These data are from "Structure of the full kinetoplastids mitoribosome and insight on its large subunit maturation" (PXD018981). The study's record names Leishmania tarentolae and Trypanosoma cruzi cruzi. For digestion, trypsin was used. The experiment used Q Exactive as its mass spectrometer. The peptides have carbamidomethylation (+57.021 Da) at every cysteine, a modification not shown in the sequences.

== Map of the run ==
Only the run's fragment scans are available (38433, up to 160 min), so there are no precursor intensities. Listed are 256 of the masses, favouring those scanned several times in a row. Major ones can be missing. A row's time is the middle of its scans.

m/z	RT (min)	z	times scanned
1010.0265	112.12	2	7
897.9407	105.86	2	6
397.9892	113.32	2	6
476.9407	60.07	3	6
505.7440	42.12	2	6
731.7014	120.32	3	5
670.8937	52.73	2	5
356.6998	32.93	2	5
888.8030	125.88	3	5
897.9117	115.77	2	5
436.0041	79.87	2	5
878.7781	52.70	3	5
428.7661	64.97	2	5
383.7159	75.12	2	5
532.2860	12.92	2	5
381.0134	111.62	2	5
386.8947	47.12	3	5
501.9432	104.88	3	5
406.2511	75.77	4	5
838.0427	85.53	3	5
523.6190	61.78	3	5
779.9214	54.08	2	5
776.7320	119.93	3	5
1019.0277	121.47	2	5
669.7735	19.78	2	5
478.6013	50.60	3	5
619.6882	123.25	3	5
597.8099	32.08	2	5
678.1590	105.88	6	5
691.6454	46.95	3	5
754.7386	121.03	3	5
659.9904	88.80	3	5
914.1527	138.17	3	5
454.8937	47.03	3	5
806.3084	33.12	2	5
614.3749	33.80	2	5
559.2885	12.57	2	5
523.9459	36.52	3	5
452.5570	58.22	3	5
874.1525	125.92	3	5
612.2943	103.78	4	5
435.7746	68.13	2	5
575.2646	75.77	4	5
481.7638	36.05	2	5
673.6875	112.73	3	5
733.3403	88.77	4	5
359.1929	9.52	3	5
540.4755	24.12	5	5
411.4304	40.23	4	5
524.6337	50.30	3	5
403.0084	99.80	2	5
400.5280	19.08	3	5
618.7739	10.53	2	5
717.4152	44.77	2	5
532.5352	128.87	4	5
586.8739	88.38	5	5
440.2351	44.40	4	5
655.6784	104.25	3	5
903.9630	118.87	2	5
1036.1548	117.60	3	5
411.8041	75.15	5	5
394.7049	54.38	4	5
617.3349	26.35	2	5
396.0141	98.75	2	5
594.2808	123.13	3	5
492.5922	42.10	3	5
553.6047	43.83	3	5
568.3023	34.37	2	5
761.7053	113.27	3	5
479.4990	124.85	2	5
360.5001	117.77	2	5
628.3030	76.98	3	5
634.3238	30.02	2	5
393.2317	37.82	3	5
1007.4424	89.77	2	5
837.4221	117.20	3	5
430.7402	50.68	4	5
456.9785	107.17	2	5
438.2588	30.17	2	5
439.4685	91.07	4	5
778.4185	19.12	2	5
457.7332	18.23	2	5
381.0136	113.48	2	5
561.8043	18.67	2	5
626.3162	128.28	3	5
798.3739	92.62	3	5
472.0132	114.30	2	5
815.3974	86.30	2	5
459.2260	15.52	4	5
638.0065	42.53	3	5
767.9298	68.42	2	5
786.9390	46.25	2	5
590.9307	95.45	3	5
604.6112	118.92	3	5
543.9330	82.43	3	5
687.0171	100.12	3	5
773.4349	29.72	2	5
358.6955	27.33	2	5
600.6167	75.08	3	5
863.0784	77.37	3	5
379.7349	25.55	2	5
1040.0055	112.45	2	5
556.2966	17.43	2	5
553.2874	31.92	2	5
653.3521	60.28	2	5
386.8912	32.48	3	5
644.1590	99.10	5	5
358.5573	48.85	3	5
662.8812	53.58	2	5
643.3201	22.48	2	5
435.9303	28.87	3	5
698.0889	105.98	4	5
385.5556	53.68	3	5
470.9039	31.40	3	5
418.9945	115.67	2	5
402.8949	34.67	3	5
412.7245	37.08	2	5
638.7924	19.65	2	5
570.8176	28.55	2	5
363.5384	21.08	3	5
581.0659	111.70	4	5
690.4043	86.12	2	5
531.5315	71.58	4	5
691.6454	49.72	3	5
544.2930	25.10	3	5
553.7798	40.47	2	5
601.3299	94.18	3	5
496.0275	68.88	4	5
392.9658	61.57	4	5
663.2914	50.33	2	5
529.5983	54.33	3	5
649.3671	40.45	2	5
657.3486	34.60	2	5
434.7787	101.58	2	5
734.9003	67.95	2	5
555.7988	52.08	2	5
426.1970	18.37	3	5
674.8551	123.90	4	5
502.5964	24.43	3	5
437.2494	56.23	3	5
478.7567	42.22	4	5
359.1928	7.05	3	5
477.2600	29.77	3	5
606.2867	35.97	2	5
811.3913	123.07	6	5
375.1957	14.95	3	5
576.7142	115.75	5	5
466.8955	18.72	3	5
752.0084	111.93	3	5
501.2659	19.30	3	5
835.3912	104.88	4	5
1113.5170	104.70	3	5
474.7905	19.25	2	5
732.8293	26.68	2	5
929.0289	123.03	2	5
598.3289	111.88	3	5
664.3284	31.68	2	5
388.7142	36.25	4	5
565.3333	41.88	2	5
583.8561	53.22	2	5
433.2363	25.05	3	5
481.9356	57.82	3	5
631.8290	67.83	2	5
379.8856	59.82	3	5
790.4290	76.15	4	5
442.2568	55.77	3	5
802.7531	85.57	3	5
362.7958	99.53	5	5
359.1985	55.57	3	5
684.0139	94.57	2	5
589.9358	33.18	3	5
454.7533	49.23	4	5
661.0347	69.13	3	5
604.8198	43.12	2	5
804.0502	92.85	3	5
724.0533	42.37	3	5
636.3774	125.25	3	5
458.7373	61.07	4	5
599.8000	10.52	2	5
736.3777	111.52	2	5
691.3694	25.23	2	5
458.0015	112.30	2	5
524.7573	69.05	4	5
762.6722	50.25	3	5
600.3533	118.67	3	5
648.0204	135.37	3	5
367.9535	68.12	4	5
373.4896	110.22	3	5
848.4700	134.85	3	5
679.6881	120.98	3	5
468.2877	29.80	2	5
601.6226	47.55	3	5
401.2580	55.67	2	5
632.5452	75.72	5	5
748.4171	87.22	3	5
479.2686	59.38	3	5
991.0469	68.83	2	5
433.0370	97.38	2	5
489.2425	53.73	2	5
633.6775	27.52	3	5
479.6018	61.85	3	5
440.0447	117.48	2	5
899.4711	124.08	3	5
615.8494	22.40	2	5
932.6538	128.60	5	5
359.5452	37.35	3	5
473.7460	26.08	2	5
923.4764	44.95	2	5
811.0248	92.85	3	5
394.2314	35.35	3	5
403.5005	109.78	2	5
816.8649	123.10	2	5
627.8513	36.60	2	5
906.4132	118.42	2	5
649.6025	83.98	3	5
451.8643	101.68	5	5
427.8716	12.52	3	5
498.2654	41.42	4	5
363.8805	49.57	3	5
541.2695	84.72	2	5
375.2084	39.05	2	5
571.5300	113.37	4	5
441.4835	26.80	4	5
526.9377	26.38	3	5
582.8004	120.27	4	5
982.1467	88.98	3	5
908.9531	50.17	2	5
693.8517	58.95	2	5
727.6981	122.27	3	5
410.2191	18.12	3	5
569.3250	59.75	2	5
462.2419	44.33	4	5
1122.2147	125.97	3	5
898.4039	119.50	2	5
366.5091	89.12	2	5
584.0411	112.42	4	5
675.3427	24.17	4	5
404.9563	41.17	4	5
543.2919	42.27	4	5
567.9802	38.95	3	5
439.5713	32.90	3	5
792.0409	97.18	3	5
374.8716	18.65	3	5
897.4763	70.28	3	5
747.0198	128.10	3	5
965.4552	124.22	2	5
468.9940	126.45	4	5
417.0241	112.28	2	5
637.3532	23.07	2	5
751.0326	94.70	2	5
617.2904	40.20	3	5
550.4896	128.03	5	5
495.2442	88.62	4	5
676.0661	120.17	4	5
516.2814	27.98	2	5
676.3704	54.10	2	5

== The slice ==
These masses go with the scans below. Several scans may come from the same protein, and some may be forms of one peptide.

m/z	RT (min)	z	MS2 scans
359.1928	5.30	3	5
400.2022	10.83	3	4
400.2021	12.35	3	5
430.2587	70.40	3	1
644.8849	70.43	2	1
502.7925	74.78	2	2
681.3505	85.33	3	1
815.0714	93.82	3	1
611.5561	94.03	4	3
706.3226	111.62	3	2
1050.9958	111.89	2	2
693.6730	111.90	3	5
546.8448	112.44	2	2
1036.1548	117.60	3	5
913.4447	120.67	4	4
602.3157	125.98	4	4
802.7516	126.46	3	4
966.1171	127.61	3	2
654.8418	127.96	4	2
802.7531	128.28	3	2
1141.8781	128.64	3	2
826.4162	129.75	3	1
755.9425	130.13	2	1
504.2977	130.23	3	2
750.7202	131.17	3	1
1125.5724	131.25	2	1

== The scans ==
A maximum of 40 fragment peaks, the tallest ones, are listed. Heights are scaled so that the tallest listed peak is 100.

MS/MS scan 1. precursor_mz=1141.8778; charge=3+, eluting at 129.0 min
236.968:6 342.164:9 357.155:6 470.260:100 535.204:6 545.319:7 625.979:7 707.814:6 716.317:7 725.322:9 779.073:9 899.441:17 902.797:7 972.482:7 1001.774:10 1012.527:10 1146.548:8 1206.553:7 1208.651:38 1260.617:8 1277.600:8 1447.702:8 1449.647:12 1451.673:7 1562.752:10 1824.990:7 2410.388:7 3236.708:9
What it could be: {"QFIRSPNESSMGDITSGTFCPVIGDASVPPEK": "90%"}
From: oxoglutarate dehydrogenase (succinyl-transferring) (C3747_85g203, A0A2V2WJP5, Trypanosoma cruzi)
Interpreted peaks:
mz,ion
470.260,y(4)
545.319,b(4)
716.317,b(13)-H2O²⁺
725.322,b(13)²⁺
899.441,y(9)
972.482,b(8)
1012.527,y(10)
1146.548,b(10)
1206.553,b(22)²⁺
1208.651,y(12)
1277.600,b(11)
1449.647,b(13)
1562.752,b(14)

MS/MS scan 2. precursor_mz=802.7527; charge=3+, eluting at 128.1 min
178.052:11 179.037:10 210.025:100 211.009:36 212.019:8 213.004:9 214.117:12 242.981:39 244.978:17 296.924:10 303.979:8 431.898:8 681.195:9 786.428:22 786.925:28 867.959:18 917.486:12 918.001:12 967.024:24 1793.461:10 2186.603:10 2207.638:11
What it could be: {"VNMEVVYPSTPAQYFHVLRR": "90%"}
From: oxoglutarate dehydrogenase (succinyl-transferring) (C3747_85g203, A0A2V2WJP5, Trypanosoma cruzi)
Interpreted peaks:
mz,ion
214.117,b(2)
786.428,y(13)²⁺
786.925,y(13)²⁺ iso1
867.959,y(14)²⁺
917.486,y(15)²⁺
967.024,y(16)²⁺

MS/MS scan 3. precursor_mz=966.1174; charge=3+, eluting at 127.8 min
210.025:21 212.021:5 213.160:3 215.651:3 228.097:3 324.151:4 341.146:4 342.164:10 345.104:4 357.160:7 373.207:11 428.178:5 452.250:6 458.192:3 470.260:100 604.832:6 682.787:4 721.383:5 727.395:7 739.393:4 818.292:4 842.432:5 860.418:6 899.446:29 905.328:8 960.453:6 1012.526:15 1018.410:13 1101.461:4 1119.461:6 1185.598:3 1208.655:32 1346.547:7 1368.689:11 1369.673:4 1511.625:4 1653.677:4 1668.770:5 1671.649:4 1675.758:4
What it could be: {"SPNESSM(ox)GDITSGTFCPVIGDASVPPEK picked at isotope +1": "85%", "SPNESSMGDITSGTFCP(ox)VIGDASVPPEK picked at isotope +1": "5%"}
From: oxoglutarate dehydrogenase (succinyl-transferring) (C3747_85g203, A0A2V2WJP5, Trypanosoma cruzi)
Interpreted peaks (first sequence):
mz,ion
213.160,internal VI
341.146,internal PNE
357.160,internal CPV
373.207,y(3)
428.178,b(4)
452.250,y(4)-H2O
470.260,y(4)
604.832,y(12)²⁺
727.395,y(7)
842.432,y(8)
899.446,y(9)
1012.526,y(10)
1208.655,y(12)
1368.689,y(13)

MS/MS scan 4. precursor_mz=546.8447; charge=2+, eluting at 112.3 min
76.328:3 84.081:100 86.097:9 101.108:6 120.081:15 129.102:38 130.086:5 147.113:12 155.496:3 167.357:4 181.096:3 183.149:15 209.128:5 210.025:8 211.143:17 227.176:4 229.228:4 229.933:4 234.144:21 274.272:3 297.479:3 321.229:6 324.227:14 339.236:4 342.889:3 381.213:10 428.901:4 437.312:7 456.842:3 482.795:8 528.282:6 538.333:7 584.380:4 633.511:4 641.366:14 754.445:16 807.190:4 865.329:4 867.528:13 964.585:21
What it could be: {"KPLILFFSK": "99%"}
From: oxoglutarate dehydrogenase (succinyl-transferring) (C3747_85g203, A0A2V2WJP5, Trypanosoma cruzi)
Interpreted peaks:
mz,ion
84.081,imm. K-NH3
86.097,imm. L/I
101.108,a(1)
120.081,imm. F
129.102,y(1)-H2O
130.086,y(1)-NH3
147.113,y(1)
183.149,internal PL-CO
209.128,b(2)-NH3
211.143,internal PL
227.176,internal LI
234.144,y(2)
321.229,b(3)-H2O
324.227,internal PLI
339.236,b(3)
381.213,y(3)
437.312,internal PLIL
482.795,y(8)²⁺
528.282,y(4)
538.333,precursor-NH3²⁺
584.380,internal PLILF
641.366,y(5)
754.445,y(6)
867.528,y(7)
964.585,y(8)

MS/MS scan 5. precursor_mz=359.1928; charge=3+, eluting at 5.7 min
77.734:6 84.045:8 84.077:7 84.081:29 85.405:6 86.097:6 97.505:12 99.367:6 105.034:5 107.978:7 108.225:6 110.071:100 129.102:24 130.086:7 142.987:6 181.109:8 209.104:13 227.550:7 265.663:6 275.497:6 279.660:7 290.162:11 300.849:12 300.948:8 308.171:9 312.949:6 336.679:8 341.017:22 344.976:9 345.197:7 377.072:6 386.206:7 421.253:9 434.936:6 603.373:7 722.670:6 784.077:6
What it could be: {"HAVLHNQEK": "98%"}
From: oxoglutarate dehydrogenase (succinyl-transferring) (C3747_85g203, A0A2V2WJP5, Trypanosoma cruzi)
Interpreted peaks:
mz,ion
84.045,imm. E-H2O
84.081,imm. K-NH3
86.097,imm. L/I
110.071,imm. H
129.102,y(1)-H2O
130.086,y(1)-NH3
181.109,a(2)
209.104,b(2)
279.660,b(5)²⁺
290.162,b(3)-H2O
308.171,b(3)
336.679,b(6)²⁺
386.206,y(3)-H2O
421.253,b(4)

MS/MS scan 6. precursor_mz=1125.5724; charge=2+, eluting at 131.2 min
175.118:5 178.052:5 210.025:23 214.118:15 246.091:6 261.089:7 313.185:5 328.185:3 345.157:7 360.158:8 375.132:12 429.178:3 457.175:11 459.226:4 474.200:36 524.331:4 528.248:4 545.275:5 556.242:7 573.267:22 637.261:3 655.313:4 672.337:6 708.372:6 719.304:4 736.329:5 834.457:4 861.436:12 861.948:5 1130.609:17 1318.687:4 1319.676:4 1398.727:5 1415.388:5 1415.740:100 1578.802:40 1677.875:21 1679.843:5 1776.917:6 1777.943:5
What it could be: {"VNMEVVYPSTPAQYFHVLR": "99%"}
From: oxoglutarate dehydrogenase (succinyl-transferring) (C3747_85g203, A0A2V2WJP5, Trypanosoma cruzi)
Interpreted peaks:
mz,ion
175.118,y(1)
214.118,b(2)
246.091,internal NM
261.089,internal ME
328.185,internal EVV
345.157,b(3)
360.158,internal MEV
375.132,internal NME
457.175,b(4)-NH3
459.226,internal MEVV
474.200,b(4)
524.331,y(4)
545.275,a(5)
556.242,b(5)-NH3
573.267,b(5)
655.313,b(6)-NH3
672.337,b(6)
708.372,y(12)²⁺
834.457,y(6)
1130.609,y(9)
1318.687,y(11)
1415.740,y(12)
1578.802,y(13)
1677.875,y(14)

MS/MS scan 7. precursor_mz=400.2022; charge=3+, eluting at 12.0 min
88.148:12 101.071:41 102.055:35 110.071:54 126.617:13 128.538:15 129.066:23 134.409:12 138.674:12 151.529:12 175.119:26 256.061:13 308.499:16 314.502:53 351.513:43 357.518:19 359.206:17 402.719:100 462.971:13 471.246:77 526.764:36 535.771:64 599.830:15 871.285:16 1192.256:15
What it could be: {"GAEHSSGRIER": "98%"}
From: oxoglutarate dehydrogenase (succinyl-transferring) (C3747_85g203, A0A2V2WJP5, Trypanosoma cruzi)
Interpreted peaks:
mz,ion
101.071,a(2)
102.055,imm. E
110.071,imm. H
129.066,b(2)
175.119,y(1)
314.502,y(8)³⁺
357.518,y(9)³⁺
359.206,y(6)²⁺
402.719,y(7)²⁺
471.246,y(8)²⁺
526.764,y(9)-H2O²⁺
535.771,y(9)²⁺

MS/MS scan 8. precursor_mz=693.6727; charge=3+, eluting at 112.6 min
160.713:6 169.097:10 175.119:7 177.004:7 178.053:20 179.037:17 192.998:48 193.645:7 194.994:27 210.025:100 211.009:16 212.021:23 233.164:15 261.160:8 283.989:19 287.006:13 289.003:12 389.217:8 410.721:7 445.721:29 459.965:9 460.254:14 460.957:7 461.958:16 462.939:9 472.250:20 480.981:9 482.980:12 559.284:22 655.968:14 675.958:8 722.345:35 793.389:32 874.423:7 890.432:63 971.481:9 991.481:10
What it could be: {"FLQAVAEDVDTPAYSPAER": "99%"}
From: oxoglutarate dehydrogenase (succinyl-transferring) (C3747_85g203, A0A2V2WJP5, Trypanosoma cruzi)
Interpreted peaks:
mz,ion
175.119,y(1)
233.164,a(2)
261.160,b(2)
389.217,b(3)
445.721,y(8)²⁺
460.254,b(4)
472.250,y(4)
559.284,y(5)
722.345,y(6)
793.389,y(7)
874.423,b(8)
890.432,y(8)
991.481,y(9)

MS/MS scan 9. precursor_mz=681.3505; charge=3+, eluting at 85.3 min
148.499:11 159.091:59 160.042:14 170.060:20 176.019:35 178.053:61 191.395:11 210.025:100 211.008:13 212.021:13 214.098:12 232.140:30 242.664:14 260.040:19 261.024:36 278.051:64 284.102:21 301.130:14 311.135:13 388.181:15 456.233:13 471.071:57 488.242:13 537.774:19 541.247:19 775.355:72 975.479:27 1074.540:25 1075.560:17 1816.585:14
What it could be: {"WNQQQAVIVSLPHGHDGR": "90%"}
From: oxoglutarate dehydrogenase (succinyl-transferring) (C3747_85g203, A0A2V2WJP5, Trypanosoma cruzi)
Interpreted peaks:
mz,ion
159.091,imm. W
232.140,y(2)
284.102,b(2)-NH3
301.130,b(2)
388.181,y(7)²⁺
488.242,y(9)²⁺
537.774,y(10)²⁺
541.247,y(5)
775.355,y(7)
975.479,y(9)
1074.540,y(10)

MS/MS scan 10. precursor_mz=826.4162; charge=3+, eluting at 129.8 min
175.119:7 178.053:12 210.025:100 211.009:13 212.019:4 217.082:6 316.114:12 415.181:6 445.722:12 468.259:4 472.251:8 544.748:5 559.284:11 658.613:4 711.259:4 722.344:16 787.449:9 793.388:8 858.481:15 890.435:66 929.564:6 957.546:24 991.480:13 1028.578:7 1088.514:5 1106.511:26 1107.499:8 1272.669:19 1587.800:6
Compared with scan 8, the neutral mass is about 398.23 Da heavier. Recurring here: scan 8's y(1), y(4), y(5), y(6), y(7), y(8), y(8)²⁺ and y(9). Shifted by that mass: that scan's b(3) to 787.449 (b(6) here), b(4) to 858.481 (b(7) here), b(8) to 1272.669 (b(11) here).
What it could be: {"IERFLQAVAEDVDTPAYSPAER": "99%"}
From: oxoglutarate dehydrogenase (succinyl-transferring) (C3747_85g203, A0A2V2WJP5, Trypanosoma cruzi)
Interpreted peaks:
mz,ion
175.119,y(1)
217.082,internal DT
316.114,internal AED
415.181,internal VAED
445.722,y(8)²⁺
472.251,y(4)
544.748,y(10)-H2O²⁺
559.284,y(5)
722.344,y(6)
787.449,b(6)
793.388,y(7)
858.481,b(7)
890.435,y(8)
957.546,b(8)
991.480,y(9)
1028.578,b(9)
1088.514,y(10)-H2O
1106.511,y(10)
1272.669,b(11)
1587.800,b(14)

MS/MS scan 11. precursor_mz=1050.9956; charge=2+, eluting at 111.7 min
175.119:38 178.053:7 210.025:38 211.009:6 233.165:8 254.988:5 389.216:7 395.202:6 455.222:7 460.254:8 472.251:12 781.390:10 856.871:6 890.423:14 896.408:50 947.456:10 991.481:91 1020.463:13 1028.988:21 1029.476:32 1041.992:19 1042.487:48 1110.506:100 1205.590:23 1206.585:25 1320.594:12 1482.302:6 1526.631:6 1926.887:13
What it could be: {"FLQAVAEDVDTPAYSPAER and a sodium ion in place of a proton (+21.982 Da), position not fixed by the fragments": "40%"}
From: oxoglutarate dehydrogenase (succinyl-transferring) (C3747_85g203, A0A2V2WJP5, Trypanosoma cruzi), if the peptide is right
Interpreted peaks:
mz,ion
175.119,y(1)
233.165,a(2)
389.216,b(3)
455.222,y(4)-NH3
460.254,b(4)
472.251,y(4)
781.390,b(7)
890.423,y(8)
896.408,b(8)
991.481,y(9)
1041.992,precursor-H2O²⁺
1042.487,precursor-NH3²⁺
1110.506,b(10)
1205.590,y(11)
1206.585,y(11) iso1
1320.594,y(12)
1926.887,b(18)

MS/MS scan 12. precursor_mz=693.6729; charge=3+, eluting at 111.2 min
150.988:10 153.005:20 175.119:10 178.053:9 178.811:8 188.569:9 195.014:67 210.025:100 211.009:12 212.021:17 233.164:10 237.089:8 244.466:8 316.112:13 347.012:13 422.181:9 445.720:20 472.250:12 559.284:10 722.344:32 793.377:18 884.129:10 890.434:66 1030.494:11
Same precursor as scan 8. The peaks in common include that scan's y(1), y(4), y(5), y(6), y(7), y(8) and y(8)²⁺.
What it could be: {"FLQAVAEDVDTPAYSPAER": "90%"}
From: oxoglutarate dehydrogenase (succinyl-transferring) (C3747_85g203, A0A2V2WJP5, Trypanosoma cruzi)
Interpreted peaks:
mz,ion
175.119,y(1)
233.164,a(2)
316.112,internal AED
445.720,y(8)²⁺
472.250,y(4)
559.284,y(5)
722.344,y(6)
793.377,y(7)
890.434,y(8)

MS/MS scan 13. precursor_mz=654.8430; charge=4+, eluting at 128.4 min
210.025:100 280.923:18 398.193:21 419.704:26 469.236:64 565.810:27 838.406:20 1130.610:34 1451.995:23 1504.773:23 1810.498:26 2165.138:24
What it could be: {"AHRVNMEVVYPSTPAQYFHVLR picked at isotope +2": "60%"}
From: oxoglutarate dehydrogenase (succinyl-transferring) (C3747_85g203, A0A2V2WJP5, Trypanosoma cruzi), if the peptide is right
Interpreted peaks:
mz,ion
419.704,b(7)²⁺
469.236,b(8)²⁺
565.810,y(9)²⁺
838.406,b(7)
1130.610,y(9)

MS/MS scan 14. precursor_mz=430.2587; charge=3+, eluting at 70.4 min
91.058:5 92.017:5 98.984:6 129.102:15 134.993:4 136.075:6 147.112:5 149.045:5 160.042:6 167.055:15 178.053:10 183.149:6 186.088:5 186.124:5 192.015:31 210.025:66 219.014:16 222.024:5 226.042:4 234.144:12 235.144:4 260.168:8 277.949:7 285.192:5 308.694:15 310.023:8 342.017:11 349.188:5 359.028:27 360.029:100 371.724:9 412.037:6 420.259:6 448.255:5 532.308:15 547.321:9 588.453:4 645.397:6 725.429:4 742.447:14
What it could be: {"VGKYVPLANISK": "99%"}
From: oxoglutarate dehydrogenase (succinyl-transferring) (C3747_85g203, A0A2V2WJP5, Trypanosoma cruzi)
Interpreted peaks:
mz,ion
129.102,a(2)
136.075,imm. Y
147.112,y(1)
234.144,y(2)
285.192,b(3)
349.188,internal GKY
371.724,y(7)²⁺
420.259,a(4)
448.255,b(4)
532.308,y(5)
547.321,b(5)
645.397,y(6)
742.447,y(7)

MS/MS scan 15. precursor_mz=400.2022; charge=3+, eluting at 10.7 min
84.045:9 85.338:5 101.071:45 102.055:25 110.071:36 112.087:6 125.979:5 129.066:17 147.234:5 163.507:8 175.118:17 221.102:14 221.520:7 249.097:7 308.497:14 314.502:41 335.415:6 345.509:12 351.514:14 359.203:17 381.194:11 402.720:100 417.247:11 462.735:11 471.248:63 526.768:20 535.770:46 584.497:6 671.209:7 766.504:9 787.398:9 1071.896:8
The same precursor as scan 7. Recurring here: scan 7's b(2), y(1), y(6)²⁺, y(7)²⁺, y(8)²⁺, y(8)³⁺ and y(9)²⁺.
What it could be: {"GAEHSSGRIER": "98%"}
From: oxoglutarate dehydrogenase (succinyl-transferring) (C3747_85g203, A0A2V2WJP5, Trypanosoma cruzi)
Interpreted peaks:
mz,ion
84.045,imm. E-H2O
101.071,a(2)
102.055,imm. E
110.071,imm. H
112.087,imm. R-NH3
129.066,b(2)
175.118,y(1)
314.502,y(8)³⁺
359.203,y(6)²⁺
381.194,y(10)³⁺
402.720,y(7)²⁺
417.247,y(3)
462.735,y(8)-NH3²⁺
471.248,y(8)²⁺
526.768,y(9)-H2O²⁺
535.770,y(9)²⁺
787.398,y(7)-NH3

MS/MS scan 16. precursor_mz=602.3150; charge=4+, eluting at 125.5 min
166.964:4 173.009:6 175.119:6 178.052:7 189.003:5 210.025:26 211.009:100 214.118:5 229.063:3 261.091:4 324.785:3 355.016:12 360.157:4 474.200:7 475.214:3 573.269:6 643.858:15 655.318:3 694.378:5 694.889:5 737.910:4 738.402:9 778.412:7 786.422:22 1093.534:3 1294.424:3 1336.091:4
Relative to scan 6, this peptide measures about 156.10 Da heavier. The peaks in common include that scan's b(2), b(4), b(5) and y(1). Moved by the same mass, divided by the ion's charge: scan 6's y(12)²⁺ to 786.422 (y(13)²⁺ here).
What it could be: {"VNMEVVYPSTPAQYFHVLRR": "90%"}
From: oxoglutarate dehydrogenase (succinyl-transferring) (C3747_85g203, A0A2V2WJP5, Trypanosoma cruzi)
Interpreted peaks:
mz,ion
175.119,y(1)
214.118,b(2)
360.157,internal MEV
474.200,b(4)
573.269,b(5)
643.858,y(10)²⁺
694.378,y(11)²⁺
786.422,y(13)²⁺

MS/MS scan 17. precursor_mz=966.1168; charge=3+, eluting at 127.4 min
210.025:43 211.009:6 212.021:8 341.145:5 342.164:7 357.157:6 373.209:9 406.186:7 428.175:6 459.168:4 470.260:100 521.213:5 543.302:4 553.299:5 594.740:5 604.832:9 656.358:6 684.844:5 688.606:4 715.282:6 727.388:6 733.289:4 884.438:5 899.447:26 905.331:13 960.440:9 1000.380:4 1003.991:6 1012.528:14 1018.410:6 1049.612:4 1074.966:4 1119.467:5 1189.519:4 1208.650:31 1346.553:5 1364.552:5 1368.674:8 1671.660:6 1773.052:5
What it could be: {"SPNESSM(ox)GDITSGTFCPVIGDASVPPEK picked at isotope +1": "90%"}
From: oxoglutarate dehydrogenase (succinyl-transferring) (C3747_85g203, A0A2V2WJP5, Trypanosoma cruzi)
Interpreted peaks:
mz,ion
341.145,internal PNE
357.157,internal CPV
373.209,y(3)
428.175,b(4)
470.260,y(4)
553.299,internal PVIGDA
604.832,y(12)²⁺
656.358,y(6)
684.844,y(13)²⁺
727.388,y(7)
899.447,y(9)
1012.528,y(10)
1208.650,y(12)
1368.674,y(13)

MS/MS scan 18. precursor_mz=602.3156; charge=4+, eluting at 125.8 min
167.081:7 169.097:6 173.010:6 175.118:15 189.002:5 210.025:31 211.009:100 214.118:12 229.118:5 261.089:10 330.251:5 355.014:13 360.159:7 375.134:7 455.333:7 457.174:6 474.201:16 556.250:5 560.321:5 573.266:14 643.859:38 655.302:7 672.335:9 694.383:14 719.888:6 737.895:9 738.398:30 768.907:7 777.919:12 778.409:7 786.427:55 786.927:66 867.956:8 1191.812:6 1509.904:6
Same precursor as scan 16 and at about the same time. Recurring here: scan 16's b(2), b(4), b(5), y(1), y(10)²⁺, y(11)²⁺ and y(13)²⁺.
What it could be: {"VNMEVVYPSTPAQYFHVLRR": "90%"}
From: oxoglutarate dehydrogenase (succinyl-transferring) (C3747_85g203, A0A2V2WJP5, Trypanosoma cruzi)
Interpreted peaks:
mz,ion
175.118,y(1)
214.118,b(2)
360.159,internal MEV
375.134,internal NME
457.174,b(4)-NH3
474.201,b(4)
573.266,b(5)
643.859,y(10)²⁺
672.335,b(6)
694.383,y(11)²⁺
737.895,y(12)²⁺
786.427,y(13)²⁺
786.927,y(13)²⁺ iso1
867.956,y(14)²⁺

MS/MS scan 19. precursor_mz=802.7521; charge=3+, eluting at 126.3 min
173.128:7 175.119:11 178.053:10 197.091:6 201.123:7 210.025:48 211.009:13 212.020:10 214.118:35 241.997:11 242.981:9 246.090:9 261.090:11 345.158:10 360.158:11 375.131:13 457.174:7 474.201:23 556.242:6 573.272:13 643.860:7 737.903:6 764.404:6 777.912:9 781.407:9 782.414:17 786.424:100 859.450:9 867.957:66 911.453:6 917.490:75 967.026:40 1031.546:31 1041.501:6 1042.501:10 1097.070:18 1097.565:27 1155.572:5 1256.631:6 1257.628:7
The same neutral mass as scan 18, at another charge and at about the same time. Recurring here: that scan's b(2), b(4), b(5), y(1), y(10)²⁺, y(12)²⁺, y(13)²⁺ and y(14)²⁺.
What it could be: {"VNMEVVYPSTPAQYFHVLRR": "90%"}
From: oxoglutarate dehydrogenase (succinyl-transferring) (C3747_85g203, A0A2V2WJP5, Trypanosoma cruzi)
Interpreted peaks:
mz,ion
175.119,y(1)
197.091,b(2)-NH3
214.118,b(2)
246.090,internal NM
261.090,internal ME
345.158,b(3)
360.158,internal MEV
375.131,internal NME
457.174,b(4)-NH3
474.201,b(4)
556.242,b(5)-NH3
573.272,b(5)
643.860,y(10)²⁺
737.903,y(12)²⁺
777.912,y(13)-NH3²⁺
786.424,y(13)²⁺
859.450,y(14)-NH3²⁺
867.957,y(14)²⁺
917.490,y(15)²⁺
967.026,y(16)²⁺
1031.546,y(17)²⁺
1097.070,y(18)²⁺
1097.565,y(18)²⁺ iso1

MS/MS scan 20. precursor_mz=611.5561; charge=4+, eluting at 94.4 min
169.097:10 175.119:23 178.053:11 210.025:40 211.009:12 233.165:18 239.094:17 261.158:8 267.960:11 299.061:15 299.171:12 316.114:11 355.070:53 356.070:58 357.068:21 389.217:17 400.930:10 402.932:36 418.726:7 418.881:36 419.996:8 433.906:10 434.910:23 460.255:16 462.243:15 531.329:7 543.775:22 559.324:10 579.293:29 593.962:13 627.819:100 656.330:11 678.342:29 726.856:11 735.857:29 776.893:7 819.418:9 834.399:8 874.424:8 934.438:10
Against scan 8, the neutral mass is about 364.20 Da heavier. Shared peaks include scan 8's b(2), b(3), b(4), b(8) and y(1). Moved by the same mass, divided by the ion's charge: scan 8's y(8)²⁺ to 627.819 (y(11)²⁺ here).
What it could be: {"FLQAVAEDVDTPAYSPAERAHR": "99%"}
From: oxoglutarate dehydrogenase (succinyl-transferring) (C3747_85g203, A0A2V2WJP5, Trypanosoma cruzi)
Interpreted peaks:
mz,ion
169.097,internal PA
175.119,y(1)
233.165,a(2)
261.158,b(2)
299.171,internal QAV
316.114,internal AED
389.217,b(3)
418.726,y(7)²⁺
418.881,y(11)³⁺
460.255,b(4)
462.243,y(8)²⁺
531.329,a(5)
543.775,y(9)²⁺
559.324,b(5)
579.293,y(10)²⁺
627.819,y(11)²⁺
678.342,y(12)²⁺
726.856,y(13)-H2O²⁺
735.857,y(13)²⁺
819.418,y(7)-NH3
874.424,b(8)
934.438,y(17)-NH3²⁺

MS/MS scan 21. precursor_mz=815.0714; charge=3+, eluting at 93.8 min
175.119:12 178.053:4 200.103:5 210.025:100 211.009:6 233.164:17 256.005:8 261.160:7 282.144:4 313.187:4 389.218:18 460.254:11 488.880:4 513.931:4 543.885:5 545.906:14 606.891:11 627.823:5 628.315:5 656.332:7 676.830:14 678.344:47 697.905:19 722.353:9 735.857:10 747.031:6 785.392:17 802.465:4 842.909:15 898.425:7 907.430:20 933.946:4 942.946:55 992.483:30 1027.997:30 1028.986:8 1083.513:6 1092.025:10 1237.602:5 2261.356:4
The same neutral mass as scan 20, at another charge. The peaks in common include that scan's b(2), b(3), b(4), y(1), y(11)²⁺, y(12)²⁺ and y(13)²⁺.
What it could be: {"FLQAVAEDVDTPAYSPAERAHR": "99%"}
From: oxoglutarate dehydrogenase (succinyl-transferring) (C3747_85g203, A0A2V2WJP5, Trypanosoma cruzi)
Interpreted peaks:
mz,ion
175.119,y(1)
200.103,internal QA
233.164,a(2)
261.160,b(2)
313.187,internal LQA
389.218,b(3)
460.254,b(4)
627.823,y(11)²⁺
678.344,y(12)²⁺
735.857,y(13)²⁺
785.392,y(14)²⁺
842.909,y(15)²⁺
898.425,y(16)-H2O²⁺
907.430,y(16)²⁺
933.946,y(17)-H2O²⁺
942.946,y(17)²⁺
992.483,y(18)²⁺
1027.997,y(19)²⁺
1083.513,y(20)-NH3²⁺
1092.025,y(20)²⁺
1237.602,y(11)-NH3

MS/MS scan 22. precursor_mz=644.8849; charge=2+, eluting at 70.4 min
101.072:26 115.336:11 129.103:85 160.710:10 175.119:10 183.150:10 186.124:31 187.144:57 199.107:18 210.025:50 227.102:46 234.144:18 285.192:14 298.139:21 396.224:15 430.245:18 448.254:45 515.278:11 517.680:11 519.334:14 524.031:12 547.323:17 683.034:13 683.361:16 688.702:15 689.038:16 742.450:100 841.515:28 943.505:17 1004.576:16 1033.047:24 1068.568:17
The same neutral mass as scan 14, in a different charge state and at about the same time. The peaks in common include that scan's b(3), b(4), b(5), y(2) and y(7).
What it could be: {"VGKYVPLANISK": "90%"}
From: oxoglutarate dehydrogenase (succinyl-transferring) (C3747_85g203, A0A2V2WJP5, Trypanosoma cruzi)
Interpreted peaks:
mz,ion
129.103,a(2)
186.124,internal GK
234.144,y(2)
285.192,b(3)
396.224,internal PLAN
430.245,b(4)-H2O
448.254,b(4)
515.278,y(5)-NH3
547.323,b(5)
742.450,y(7)
841.515,y(8)
1004.576,y(9)

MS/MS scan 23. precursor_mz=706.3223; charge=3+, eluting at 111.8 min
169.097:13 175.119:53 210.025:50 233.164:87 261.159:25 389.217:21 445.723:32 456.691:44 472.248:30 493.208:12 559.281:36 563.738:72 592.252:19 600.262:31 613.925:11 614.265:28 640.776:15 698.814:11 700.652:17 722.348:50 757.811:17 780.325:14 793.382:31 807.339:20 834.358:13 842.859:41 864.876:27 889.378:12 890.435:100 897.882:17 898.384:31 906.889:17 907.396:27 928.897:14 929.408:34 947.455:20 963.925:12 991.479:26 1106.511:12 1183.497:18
Against scan 12, the neutral mass is about 37.95 Da heavier. Recurring here: scan 12's y(1), y(4), y(5), y(6), y(7), y(8) and y(8)²⁺.
What it could be: {"FLQAVAEDVDTPAYSPAER and a calcium ion in place of two protons (+37.947 Da), position not fixed by the fragments": "90%"}
From: oxoglutarate dehydrogenase (succinyl-transferring) (C3747_85g203, A0A2V2WJP5, Trypanosoma cruzi)
Interpreted peaks:
mz,ion
169.097,internal PA
175.119,y(1)
233.164,a(2)
261.159,b(2)
389.217,b(3)
445.723,y(8)²⁺
472.248,y(4)
559.281,y(5)
700.652,precursor-NH3³⁺
722.348,y(6)
793.382,y(7)
864.876,y(16)²⁺
890.435,y(8)
928.897,y(17)²⁺
991.479,y(9)
1106.511,y(10)

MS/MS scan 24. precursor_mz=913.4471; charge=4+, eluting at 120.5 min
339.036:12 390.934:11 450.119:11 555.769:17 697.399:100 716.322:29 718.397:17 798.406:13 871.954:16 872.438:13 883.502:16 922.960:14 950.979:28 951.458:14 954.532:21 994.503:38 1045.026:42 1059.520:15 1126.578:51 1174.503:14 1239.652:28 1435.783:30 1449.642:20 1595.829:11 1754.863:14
Relative to scan 1, this peptide measures about 227.15 Da heavier. Shared peaks include that scan's b(13). Moved by the same mass: scan 1's y(4) to 697.399 (y(6) here), y(9) to 1126.578 (y(11) here), y(10) to 1239.652 (y(12) here), y(12) to 1435.783 (y(14) here).
What it could be: {"QFIRSPNESSMGDITSGTFCPVIGDASVPPEKAR": "90%"}
From: oxoglutarate dehydrogenase (succinyl-transferring) (C3747_85g203, A0A2V2WJP5, Trypanosoma cruzi)
Interpreted peaks:
mz,ion
697.399,y(6)
716.322,b(13)-H2O²⁺
718.397,y(14)²⁺
798.406,y(15)²⁺
871.954,y(16)²⁺
883.502,y(8)
950.979,y(18)²⁺
954.532,y(9)
994.503,y(19)²⁺
1045.026,y(20)²⁺
1059.520,b(9)
1126.578,y(11)
1239.652,y(12)
1435.783,y(14)
1449.642,b(13)
1595.829,y(15)

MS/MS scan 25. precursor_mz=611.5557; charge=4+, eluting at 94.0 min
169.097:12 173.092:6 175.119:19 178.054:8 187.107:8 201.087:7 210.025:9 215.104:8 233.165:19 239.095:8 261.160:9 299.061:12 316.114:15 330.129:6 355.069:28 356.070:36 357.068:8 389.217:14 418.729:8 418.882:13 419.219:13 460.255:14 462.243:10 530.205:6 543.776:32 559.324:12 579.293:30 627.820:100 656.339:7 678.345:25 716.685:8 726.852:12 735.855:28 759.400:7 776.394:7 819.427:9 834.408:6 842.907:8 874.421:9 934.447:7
Same neutral mass as scan 21, at another charge and at about the same time. The peaks in common include that scan's b(2), b(3), b(4), y(1), y(11)²⁺, y(12)²⁺, y(13)²⁺ and y(15)²⁺.
What it could be: {"FLQAVAEDVDTPAYSPAERAHR": "99%"}
From: oxoglutarate dehydrogenase (succinyl-transferring) (C3747_85g203, A0A2V2WJP5, Trypanosoma cruzi)
Interpreted peaks:
mz,ion
169.097,internal PA
173.092,internal AE-CO
175.119,y(1)
187.107,internal DV-CO
201.087,internal AE
215.104,internal DV
233.165,a(2)
261.160,b(2)
316.114,internal AED
330.129,internal DVD
389.217,b(3)
418.729,y(7)²⁺
418.882,y(11)³⁺
419.219,y(11)³⁺ iso1
460.255,b(4)
462.243,y(8)²⁺
543.776,y(9)²⁺
559.324,b(5)
579.293,y(10)²⁺
627.820,y(11)²⁺
678.345,y(12)²⁺
726.852,y(13)-H2O²⁺
735.855,y(13)²⁺
759.400,b(7)
776.394,y(14)-H2O²⁺
819.427,y(7)-NH3
842.907,y(15)²⁺
874.421,b(8)

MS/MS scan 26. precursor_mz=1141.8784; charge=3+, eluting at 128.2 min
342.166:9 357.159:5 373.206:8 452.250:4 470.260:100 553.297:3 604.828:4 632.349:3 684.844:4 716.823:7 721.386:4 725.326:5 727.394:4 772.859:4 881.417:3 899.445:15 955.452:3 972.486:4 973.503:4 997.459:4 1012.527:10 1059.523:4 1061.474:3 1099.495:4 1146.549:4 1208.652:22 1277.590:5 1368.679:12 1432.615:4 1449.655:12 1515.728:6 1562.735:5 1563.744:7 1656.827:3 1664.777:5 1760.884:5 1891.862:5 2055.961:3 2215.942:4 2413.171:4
The same precursor as scan 1. The peaks in common include that scan's b(11), b(13), b(13)²⁺, b(14), y(4), y(9), y(10) and y(12).
What it could be: {"QFIRSPNESSMGDITSGTFCPVIGDASVPPEK": "99%"}
From: oxoglutarate dehydrogenase (succinyl-transferring) (C3747_85g203, A0A2V2WJP5, Trypanosoma cruzi)
Interpreted peaks:
mz,ion
357.159,internal CPV
373.206,y(3)
452.250,y(4)-H2O
470.260,y(4)
553.297,internal PVIGDA
604.828,y(12)²⁺
632.349,b(5)
684.844,y(13)²⁺
716.823,b(13)-NH3²⁺
725.326,b(13)²⁺
727.394,y(7)
772.859,b(14)-H2O²⁺
899.445,y(9)
955.452,b(8)-NH3
972.486,b(8)
1012.527,y(10)
1059.523,b(9)
1099.495,b(20)-H2O²⁺
1146.549,b(10)
1208.652,y(12)
1277.590,b(11)
1368.679,y(13)
1432.615,b(13)-NH3
1449.655,b(13)
1515.728,y(14)
1562.735,b(14)
1563.744,b(14) iso1
1891.862,b(18)-NH3
2055.961,b(19)
2215.942,b(20)

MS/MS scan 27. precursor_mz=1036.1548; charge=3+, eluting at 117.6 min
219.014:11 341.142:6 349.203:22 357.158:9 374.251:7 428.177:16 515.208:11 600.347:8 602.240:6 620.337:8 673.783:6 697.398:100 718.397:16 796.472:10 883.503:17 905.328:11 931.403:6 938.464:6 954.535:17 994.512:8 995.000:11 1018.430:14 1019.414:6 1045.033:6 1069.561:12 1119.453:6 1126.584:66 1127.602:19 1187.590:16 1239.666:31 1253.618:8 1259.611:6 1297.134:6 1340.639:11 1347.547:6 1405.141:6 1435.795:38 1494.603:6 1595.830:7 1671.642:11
Against scan 24, this peptide measures about 544.32 Da lighter. Recurring here: scan 24's y(8), y(9), y(11), y(12), y(14), y(14)²⁺, y(15) and y(20)²⁺. Moved by the same mass: scan 24's b(9) to 515.208 (b(5) here), b(13) to 905.328 (b(9) here).
What it could be: {"SPNESSMGDITSGTFCPVIGDASVPPEKAR": "99%"}
From: oxoglutarate dehydrogenase (succinyl-transferring) (C3747_85g203, A0A2V2WJP5, Trypanosoma cruzi)
Interpreted peaks:
mz,ion
341.142,internal PNE
349.203,y(6)²⁺
357.158,internal CPV
374.251,y(3)
428.177,b(4)
515.208,b(5)
600.347,y(5)
602.240,b(6)
620.337,y(12)²⁺
697.398,y(6)
718.397,y(14)²⁺
796.472,y(7)
883.503,y(8)
905.328,b(9)
954.535,y(9)
1045.033,y(20)²⁺
1069.561,y(10)
1119.453,b(11)
1126.584,y(11)
1187.590,y(23)²⁺
1239.666,y(12)
1347.547,b(14)-NH3
1435.795,y(14)
1494.603,b(15)-NH3
1595.830,y(15)
1671.642,b(16)

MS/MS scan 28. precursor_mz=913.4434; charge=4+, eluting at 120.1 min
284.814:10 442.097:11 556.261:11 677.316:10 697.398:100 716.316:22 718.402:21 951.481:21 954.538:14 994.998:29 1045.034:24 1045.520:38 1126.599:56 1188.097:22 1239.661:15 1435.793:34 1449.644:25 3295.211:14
The same precursor as scan 24 and at about the same time. Shared peaks include that scan's b(13), y(6), y(9), y(11), y(12), y(14), y(14)²⁺ and y(20)²⁺.
What it could be: {"QFIRSPNESSMGDITSGTFCPVIGDASVPPEKAR": "60%"}
From: oxoglutarate dehydrogenase (succinyl-transferring) (C3747_85g203, A0A2V2WJP5, Trypanosoma cruzi), if the peptide is right
Interpreted peaks:
mz,ion
697.398,y(6)
716.316,b(13)-H2O²⁺
718.402,y(14)²⁺
954.538,y(9)
1045.034,y(20)²⁺
1126.599,y(11)
1239.661,y(12)
1435.793,y(14)
1449.644,b(13)

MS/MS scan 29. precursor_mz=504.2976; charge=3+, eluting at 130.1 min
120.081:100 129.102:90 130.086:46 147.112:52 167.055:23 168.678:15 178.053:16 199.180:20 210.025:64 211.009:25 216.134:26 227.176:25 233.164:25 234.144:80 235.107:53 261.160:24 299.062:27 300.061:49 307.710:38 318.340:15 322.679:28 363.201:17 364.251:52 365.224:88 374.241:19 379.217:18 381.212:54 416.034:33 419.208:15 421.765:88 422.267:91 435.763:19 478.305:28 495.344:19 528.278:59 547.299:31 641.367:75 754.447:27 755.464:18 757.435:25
Compared with scan 4, the neutral mass is about 418.20 Da heavier. Shared peaks include scan 4's y(1), y(2), y(3), y(4), y(5) and y(6). Shifted by that mass: scan 4's b(3) to 757.435 (b(6) here).
What it could be: {"DFRKPLILFFSK": "99%"}
From: oxoglutarate dehydrogenase (succinyl-transferring) (C3747_85g203, A0A2V2WJP5, Trypanosoma cruzi)
Interpreted peaks:
mz,ion
120.081,imm. F
129.102,y(1)-H2O
130.086,y(1)-NH3
147.112,y(1)
199.180,internal LI-CO
216.134,y(2)-H2O
227.176,internal LI
233.164,internal LF-CO
234.144,y(2)
235.107,a(2)
261.160,internal LF
322.679,b(5)²⁺
363.201,y(3)-H2O
374.241,internal ILF
379.217,b(6)²⁺
381.212,y(3)
419.208,b(3)
435.763,b(7)²⁺
528.278,y(4)
547.299,b(4)
641.367,y(5)
754.447,y(6)
757.435,b(6)

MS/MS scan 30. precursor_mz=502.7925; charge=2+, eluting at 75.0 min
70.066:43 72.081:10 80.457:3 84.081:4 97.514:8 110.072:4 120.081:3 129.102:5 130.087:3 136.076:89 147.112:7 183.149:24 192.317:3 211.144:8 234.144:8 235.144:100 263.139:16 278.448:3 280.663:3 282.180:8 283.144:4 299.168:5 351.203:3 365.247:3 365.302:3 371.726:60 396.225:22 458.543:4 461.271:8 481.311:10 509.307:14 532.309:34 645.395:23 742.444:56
Compared with scan 14, the neutral mass is about 284.18 Da lighter. Recurring here: that scan's y(1), y(2), y(5), y(6), y(7) and y(7)²⁺. Shifted by that mass: that scan's b(5) to 263.139 (b(2) here).
What it could be: {"YVPLANISK": "99%"}
From: oxoglutarate dehydrogenase (succinyl-transferring) (C3747_85g203, A0A2V2WJP5, Trypanosoma cruzi)
Interpreted peaks:
mz,ion
70.066,imm. P
72.081,imm. V
84.081,imm. K-NH3
129.102,y(1)-H2O
130.087,y(1)-NH3
136.076,imm. Y
147.112,y(1)
183.149,internal PL-CO
211.144,internal PL
234.144,y(2)
235.144,a(2)
263.139,b(2)
282.180,internal PLA
299.168,internal LAN
371.726,y(7)²⁺
396.225,internal PLAN
461.271,y(4)
509.307,internal PLANI
532.309,y(5)
645.395,y(6)
742.444,y(7)

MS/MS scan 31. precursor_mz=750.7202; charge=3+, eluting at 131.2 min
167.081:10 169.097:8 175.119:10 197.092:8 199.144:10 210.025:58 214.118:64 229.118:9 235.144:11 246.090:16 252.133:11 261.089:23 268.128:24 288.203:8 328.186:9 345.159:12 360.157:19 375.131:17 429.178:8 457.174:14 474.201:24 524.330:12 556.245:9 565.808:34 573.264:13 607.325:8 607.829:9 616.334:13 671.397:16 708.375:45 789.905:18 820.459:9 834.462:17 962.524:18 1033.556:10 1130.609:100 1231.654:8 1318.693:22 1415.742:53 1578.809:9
The same neutral mass as scan 6, in a different charge state and at about the same time. Shared peaks include scan 6's y(1), y(4), y(6), y(9), y(11), y(12), y(12)²⁺ and y(13).
What it could be: {"VNMEVVYPSTPAQYFHVLR": "99%"}
From: oxoglutarate dehydrogenase (succinyl-transferring) (C3747_85g203, A0A2V2WJP5, Trypanosoma cruzi)
Interpreted peaks:
mz,ion
169.097,internal PA
175.119,y(1)
197.092,b(2)-NH3
199.144,internal VV
214.118,b(2)
229.118,internal EV
246.090,internal NM
261.089,internal ME
288.203,y(2)
328.186,internal EVV
345.159,b(3)
360.157,internal MEV
375.131,internal NME
457.174,b(4)-NH3
474.201,b(4)
524.330,y(4)
556.245,b(5)-NH3
565.808,y(9)²⁺
573.264,b(5)
607.325,y(10)-H2O²⁺
607.829,y(10)-H2O²⁺ iso1
616.334,y(10)²⁺
671.397,y(5)
708.375,y(12)²⁺
789.905,y(13)²⁺
834.462,y(6)
962.524,y(7)
1033.556,y(8)
1130.609,y(9)
1231.654,y(10)
1318.693,y(11)
1415.742,y(12)
1578.809,y(13)

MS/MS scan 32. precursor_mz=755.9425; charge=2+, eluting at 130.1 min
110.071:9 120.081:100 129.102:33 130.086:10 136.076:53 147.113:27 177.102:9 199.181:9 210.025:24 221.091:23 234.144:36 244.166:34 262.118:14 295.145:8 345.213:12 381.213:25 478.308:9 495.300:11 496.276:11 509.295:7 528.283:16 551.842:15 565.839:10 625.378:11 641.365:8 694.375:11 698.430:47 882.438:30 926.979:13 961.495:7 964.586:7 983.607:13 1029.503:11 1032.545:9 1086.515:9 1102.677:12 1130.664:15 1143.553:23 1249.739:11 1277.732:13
Same neutral mass as scan 29, in a different charge state and at about the same time. Recurring here: that scan's y(1), y(2), y(3), y(4) and y(5).
What it could be: {"DFRKPLILFFSK": "99%"}
From: oxoglutarate dehydrogenase (succinyl-transferring) (C3747_85g203, A0A2V2WJP5, Trypanosoma cruzi)
Interpreted peaks:
mz,ion
120.081,imm. F
129.102,y(1)-H2O
130.086,y(1)-NH3
147.113,y(1)
234.144,y(2)
295.145,internal FF
381.213,y(3)
528.283,y(4)
565.839,b(9)²⁺
641.365,y(5)
698.430,y(11)²⁺
964.586,y(8)
983.607,b(8)
1102.677,a(9)
1130.664,b(9)
1249.739,a(10)
1277.732,b(10)
Likely also present: YGFGGFGMSVYTPK (2+, m/z 755.86): b(2) 221.091, y(2) 244.166, y(3) 345.213, y(6) 694.375, y(8) 882.438, y(9) 1029.503, y(11) 1143.553

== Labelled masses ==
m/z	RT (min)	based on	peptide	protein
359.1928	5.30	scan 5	HAVLHNQEK	oxoglutarate dehydrogenase (succinyl-transferring) (A0A2V2WJP5)
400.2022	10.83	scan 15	GAEHSSGRIER	oxoglutarate dehydrogenase (succinyl-transferring) (A0A2V2WJP5)
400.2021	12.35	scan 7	GAEHSSGRIER	oxoglutarate dehydrogenase (succinyl-transferring) (A0A2V2WJP5)
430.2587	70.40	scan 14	VGKYVPLANISK	oxoglutarate dehydrogenase (succinyl-transferring) (A0A2V2WJP5)
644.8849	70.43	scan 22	VGKYVPLANISK	oxoglutarate dehydrogenase (succinyl-transferring) (A0A2V2WJP5)
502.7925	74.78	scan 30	YVPLANISK	oxoglutarate dehydrogenase (succinyl-transferring) (A0A2V2WJP5)
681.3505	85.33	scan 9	WNQQQAVIVSLPHGHDGR	oxoglutarate dehydrogenase (succinyl-transferring) (A0A2V2WJP5)
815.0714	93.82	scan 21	FLQAVAEDVDTPAYSPAERAHR	oxoglutarate dehydrogenase (succinyl-transferring) (A0A2V2WJP5)
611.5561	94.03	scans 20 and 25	FLQAVAEDVDTPAYSPAERAHR	oxoglutarate dehydrogenase (succinyl-transferring) (A0A2V2WJP5)
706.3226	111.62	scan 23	FLQAVAEDVDTPAYSPAER with a calcium ion in place of two protons (+37.947 Da) (unlocalised)	oxoglutarate dehydrogenase (succinyl-transferring) (A0A2V2WJP5)
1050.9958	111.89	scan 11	FLQAVAEDVDTPAYSPAER, carrying a sodium ion in place of a proton (+21.982 Da) at an undetermined site (only a guess)	oxoglutarate dehydrogenase (succinyl-transferring) (A0A2V2WJP5), if the peptide is right
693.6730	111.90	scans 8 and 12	FLQAVAEDVDTPAYSPAER	oxoglutarate dehydrogenase (succinyl-transferring) (A0A2V2WJP5)
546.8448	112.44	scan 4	KPLILFFSK	oxoglutarate dehydrogenase (succinyl-transferring) (A0A2V2WJP5)
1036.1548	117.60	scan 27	SPNESSMGDITSGTFCPVIGDASVPPEKAR	oxoglutarate dehydrogenase (succinyl-transferring) (A0A2V2WJP5)
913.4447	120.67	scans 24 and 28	QFIRSPNESSMGDITSGTFCPVIGDASVPPEKAR	oxoglutarate dehydrogenase (succinyl-transferring) (A0A2V2WJP5)
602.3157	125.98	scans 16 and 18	VNMEVVYPSTPAQYFHVLRR	oxoglutarate dehydrogenase (succinyl-transferring) (A0A2V2WJP5)
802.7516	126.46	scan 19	VNMEVVYPSTPAQYFHVLRR	oxoglutarate dehydrogenase (succinyl-transferring) (A0A2V2WJP5)
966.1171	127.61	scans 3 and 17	SPNESSM(ox)GDITSGTFCPVIGDASVPPEK picked at isotope +1	oxoglutarate dehydrogenase (succinyl-transferring) (A0A2V2WJP5)
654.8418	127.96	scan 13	AHRVNMEVVYPSTPAQYFHVLR picked at isotope +2 (uncertain)	oxoglutarate dehydrogenase (succinyl-transferring) (A0A2V2WJP5), if the peptide is right
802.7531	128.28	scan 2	VNMEVVYPSTPAQYFHVLRR	oxoglutarate dehydrogenase (succinyl-transferring) (A0A2V2WJP5)
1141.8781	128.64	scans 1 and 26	QFIRSPNESSMGDITSGTFCPVIGDASVPPEK	oxoglutarate dehydrogenase (succinyl-transferring) (A0A2V2WJP5)
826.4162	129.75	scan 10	IERFLQAVAEDVDTPAYSPAER	oxoglutarate dehydrogenase (succinyl-transferring) (A0A2V2WJP5)
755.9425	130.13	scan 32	DFRKPLILFFSK	oxoglutarate dehydrogenase (succinyl-transferring) (A0A2V2WJP5)
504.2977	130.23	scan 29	DFRKPLILFFSK	oxoglutarate dehydrogenase (succinyl-transferring) (A0A2V2WJP5)
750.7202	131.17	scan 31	VNMEVVYPSTPAQYFHVLR	oxoglutarate dehydrogenase (succinyl-transferring) (A0A2V2WJP5)
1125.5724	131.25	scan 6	VNMEVVYPSTPAQYFHVLR	oxoglutarate dehydrogenase (succinyl-transferring) (A0A2V2WJP5)

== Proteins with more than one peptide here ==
- Scans 1, 2, 3, 4, 5, 6, 7, 8, 9, 10, 12, 14, 15, 16, 17, 18, 19, 20, 21, 22, 23, 24, 25, 26, 27, 29, 30, 31 and 32: 16 peptides of oxoglutarate dehydrogenase (succinyl-transferring) (C3747_85g203, A0A2V2WJP5, Trypanosoma cruzi). These scans cover residues 690-710, 771-841 and 846-891 of its 1006 residues. Scans 11, 13 and 28 may belong here too.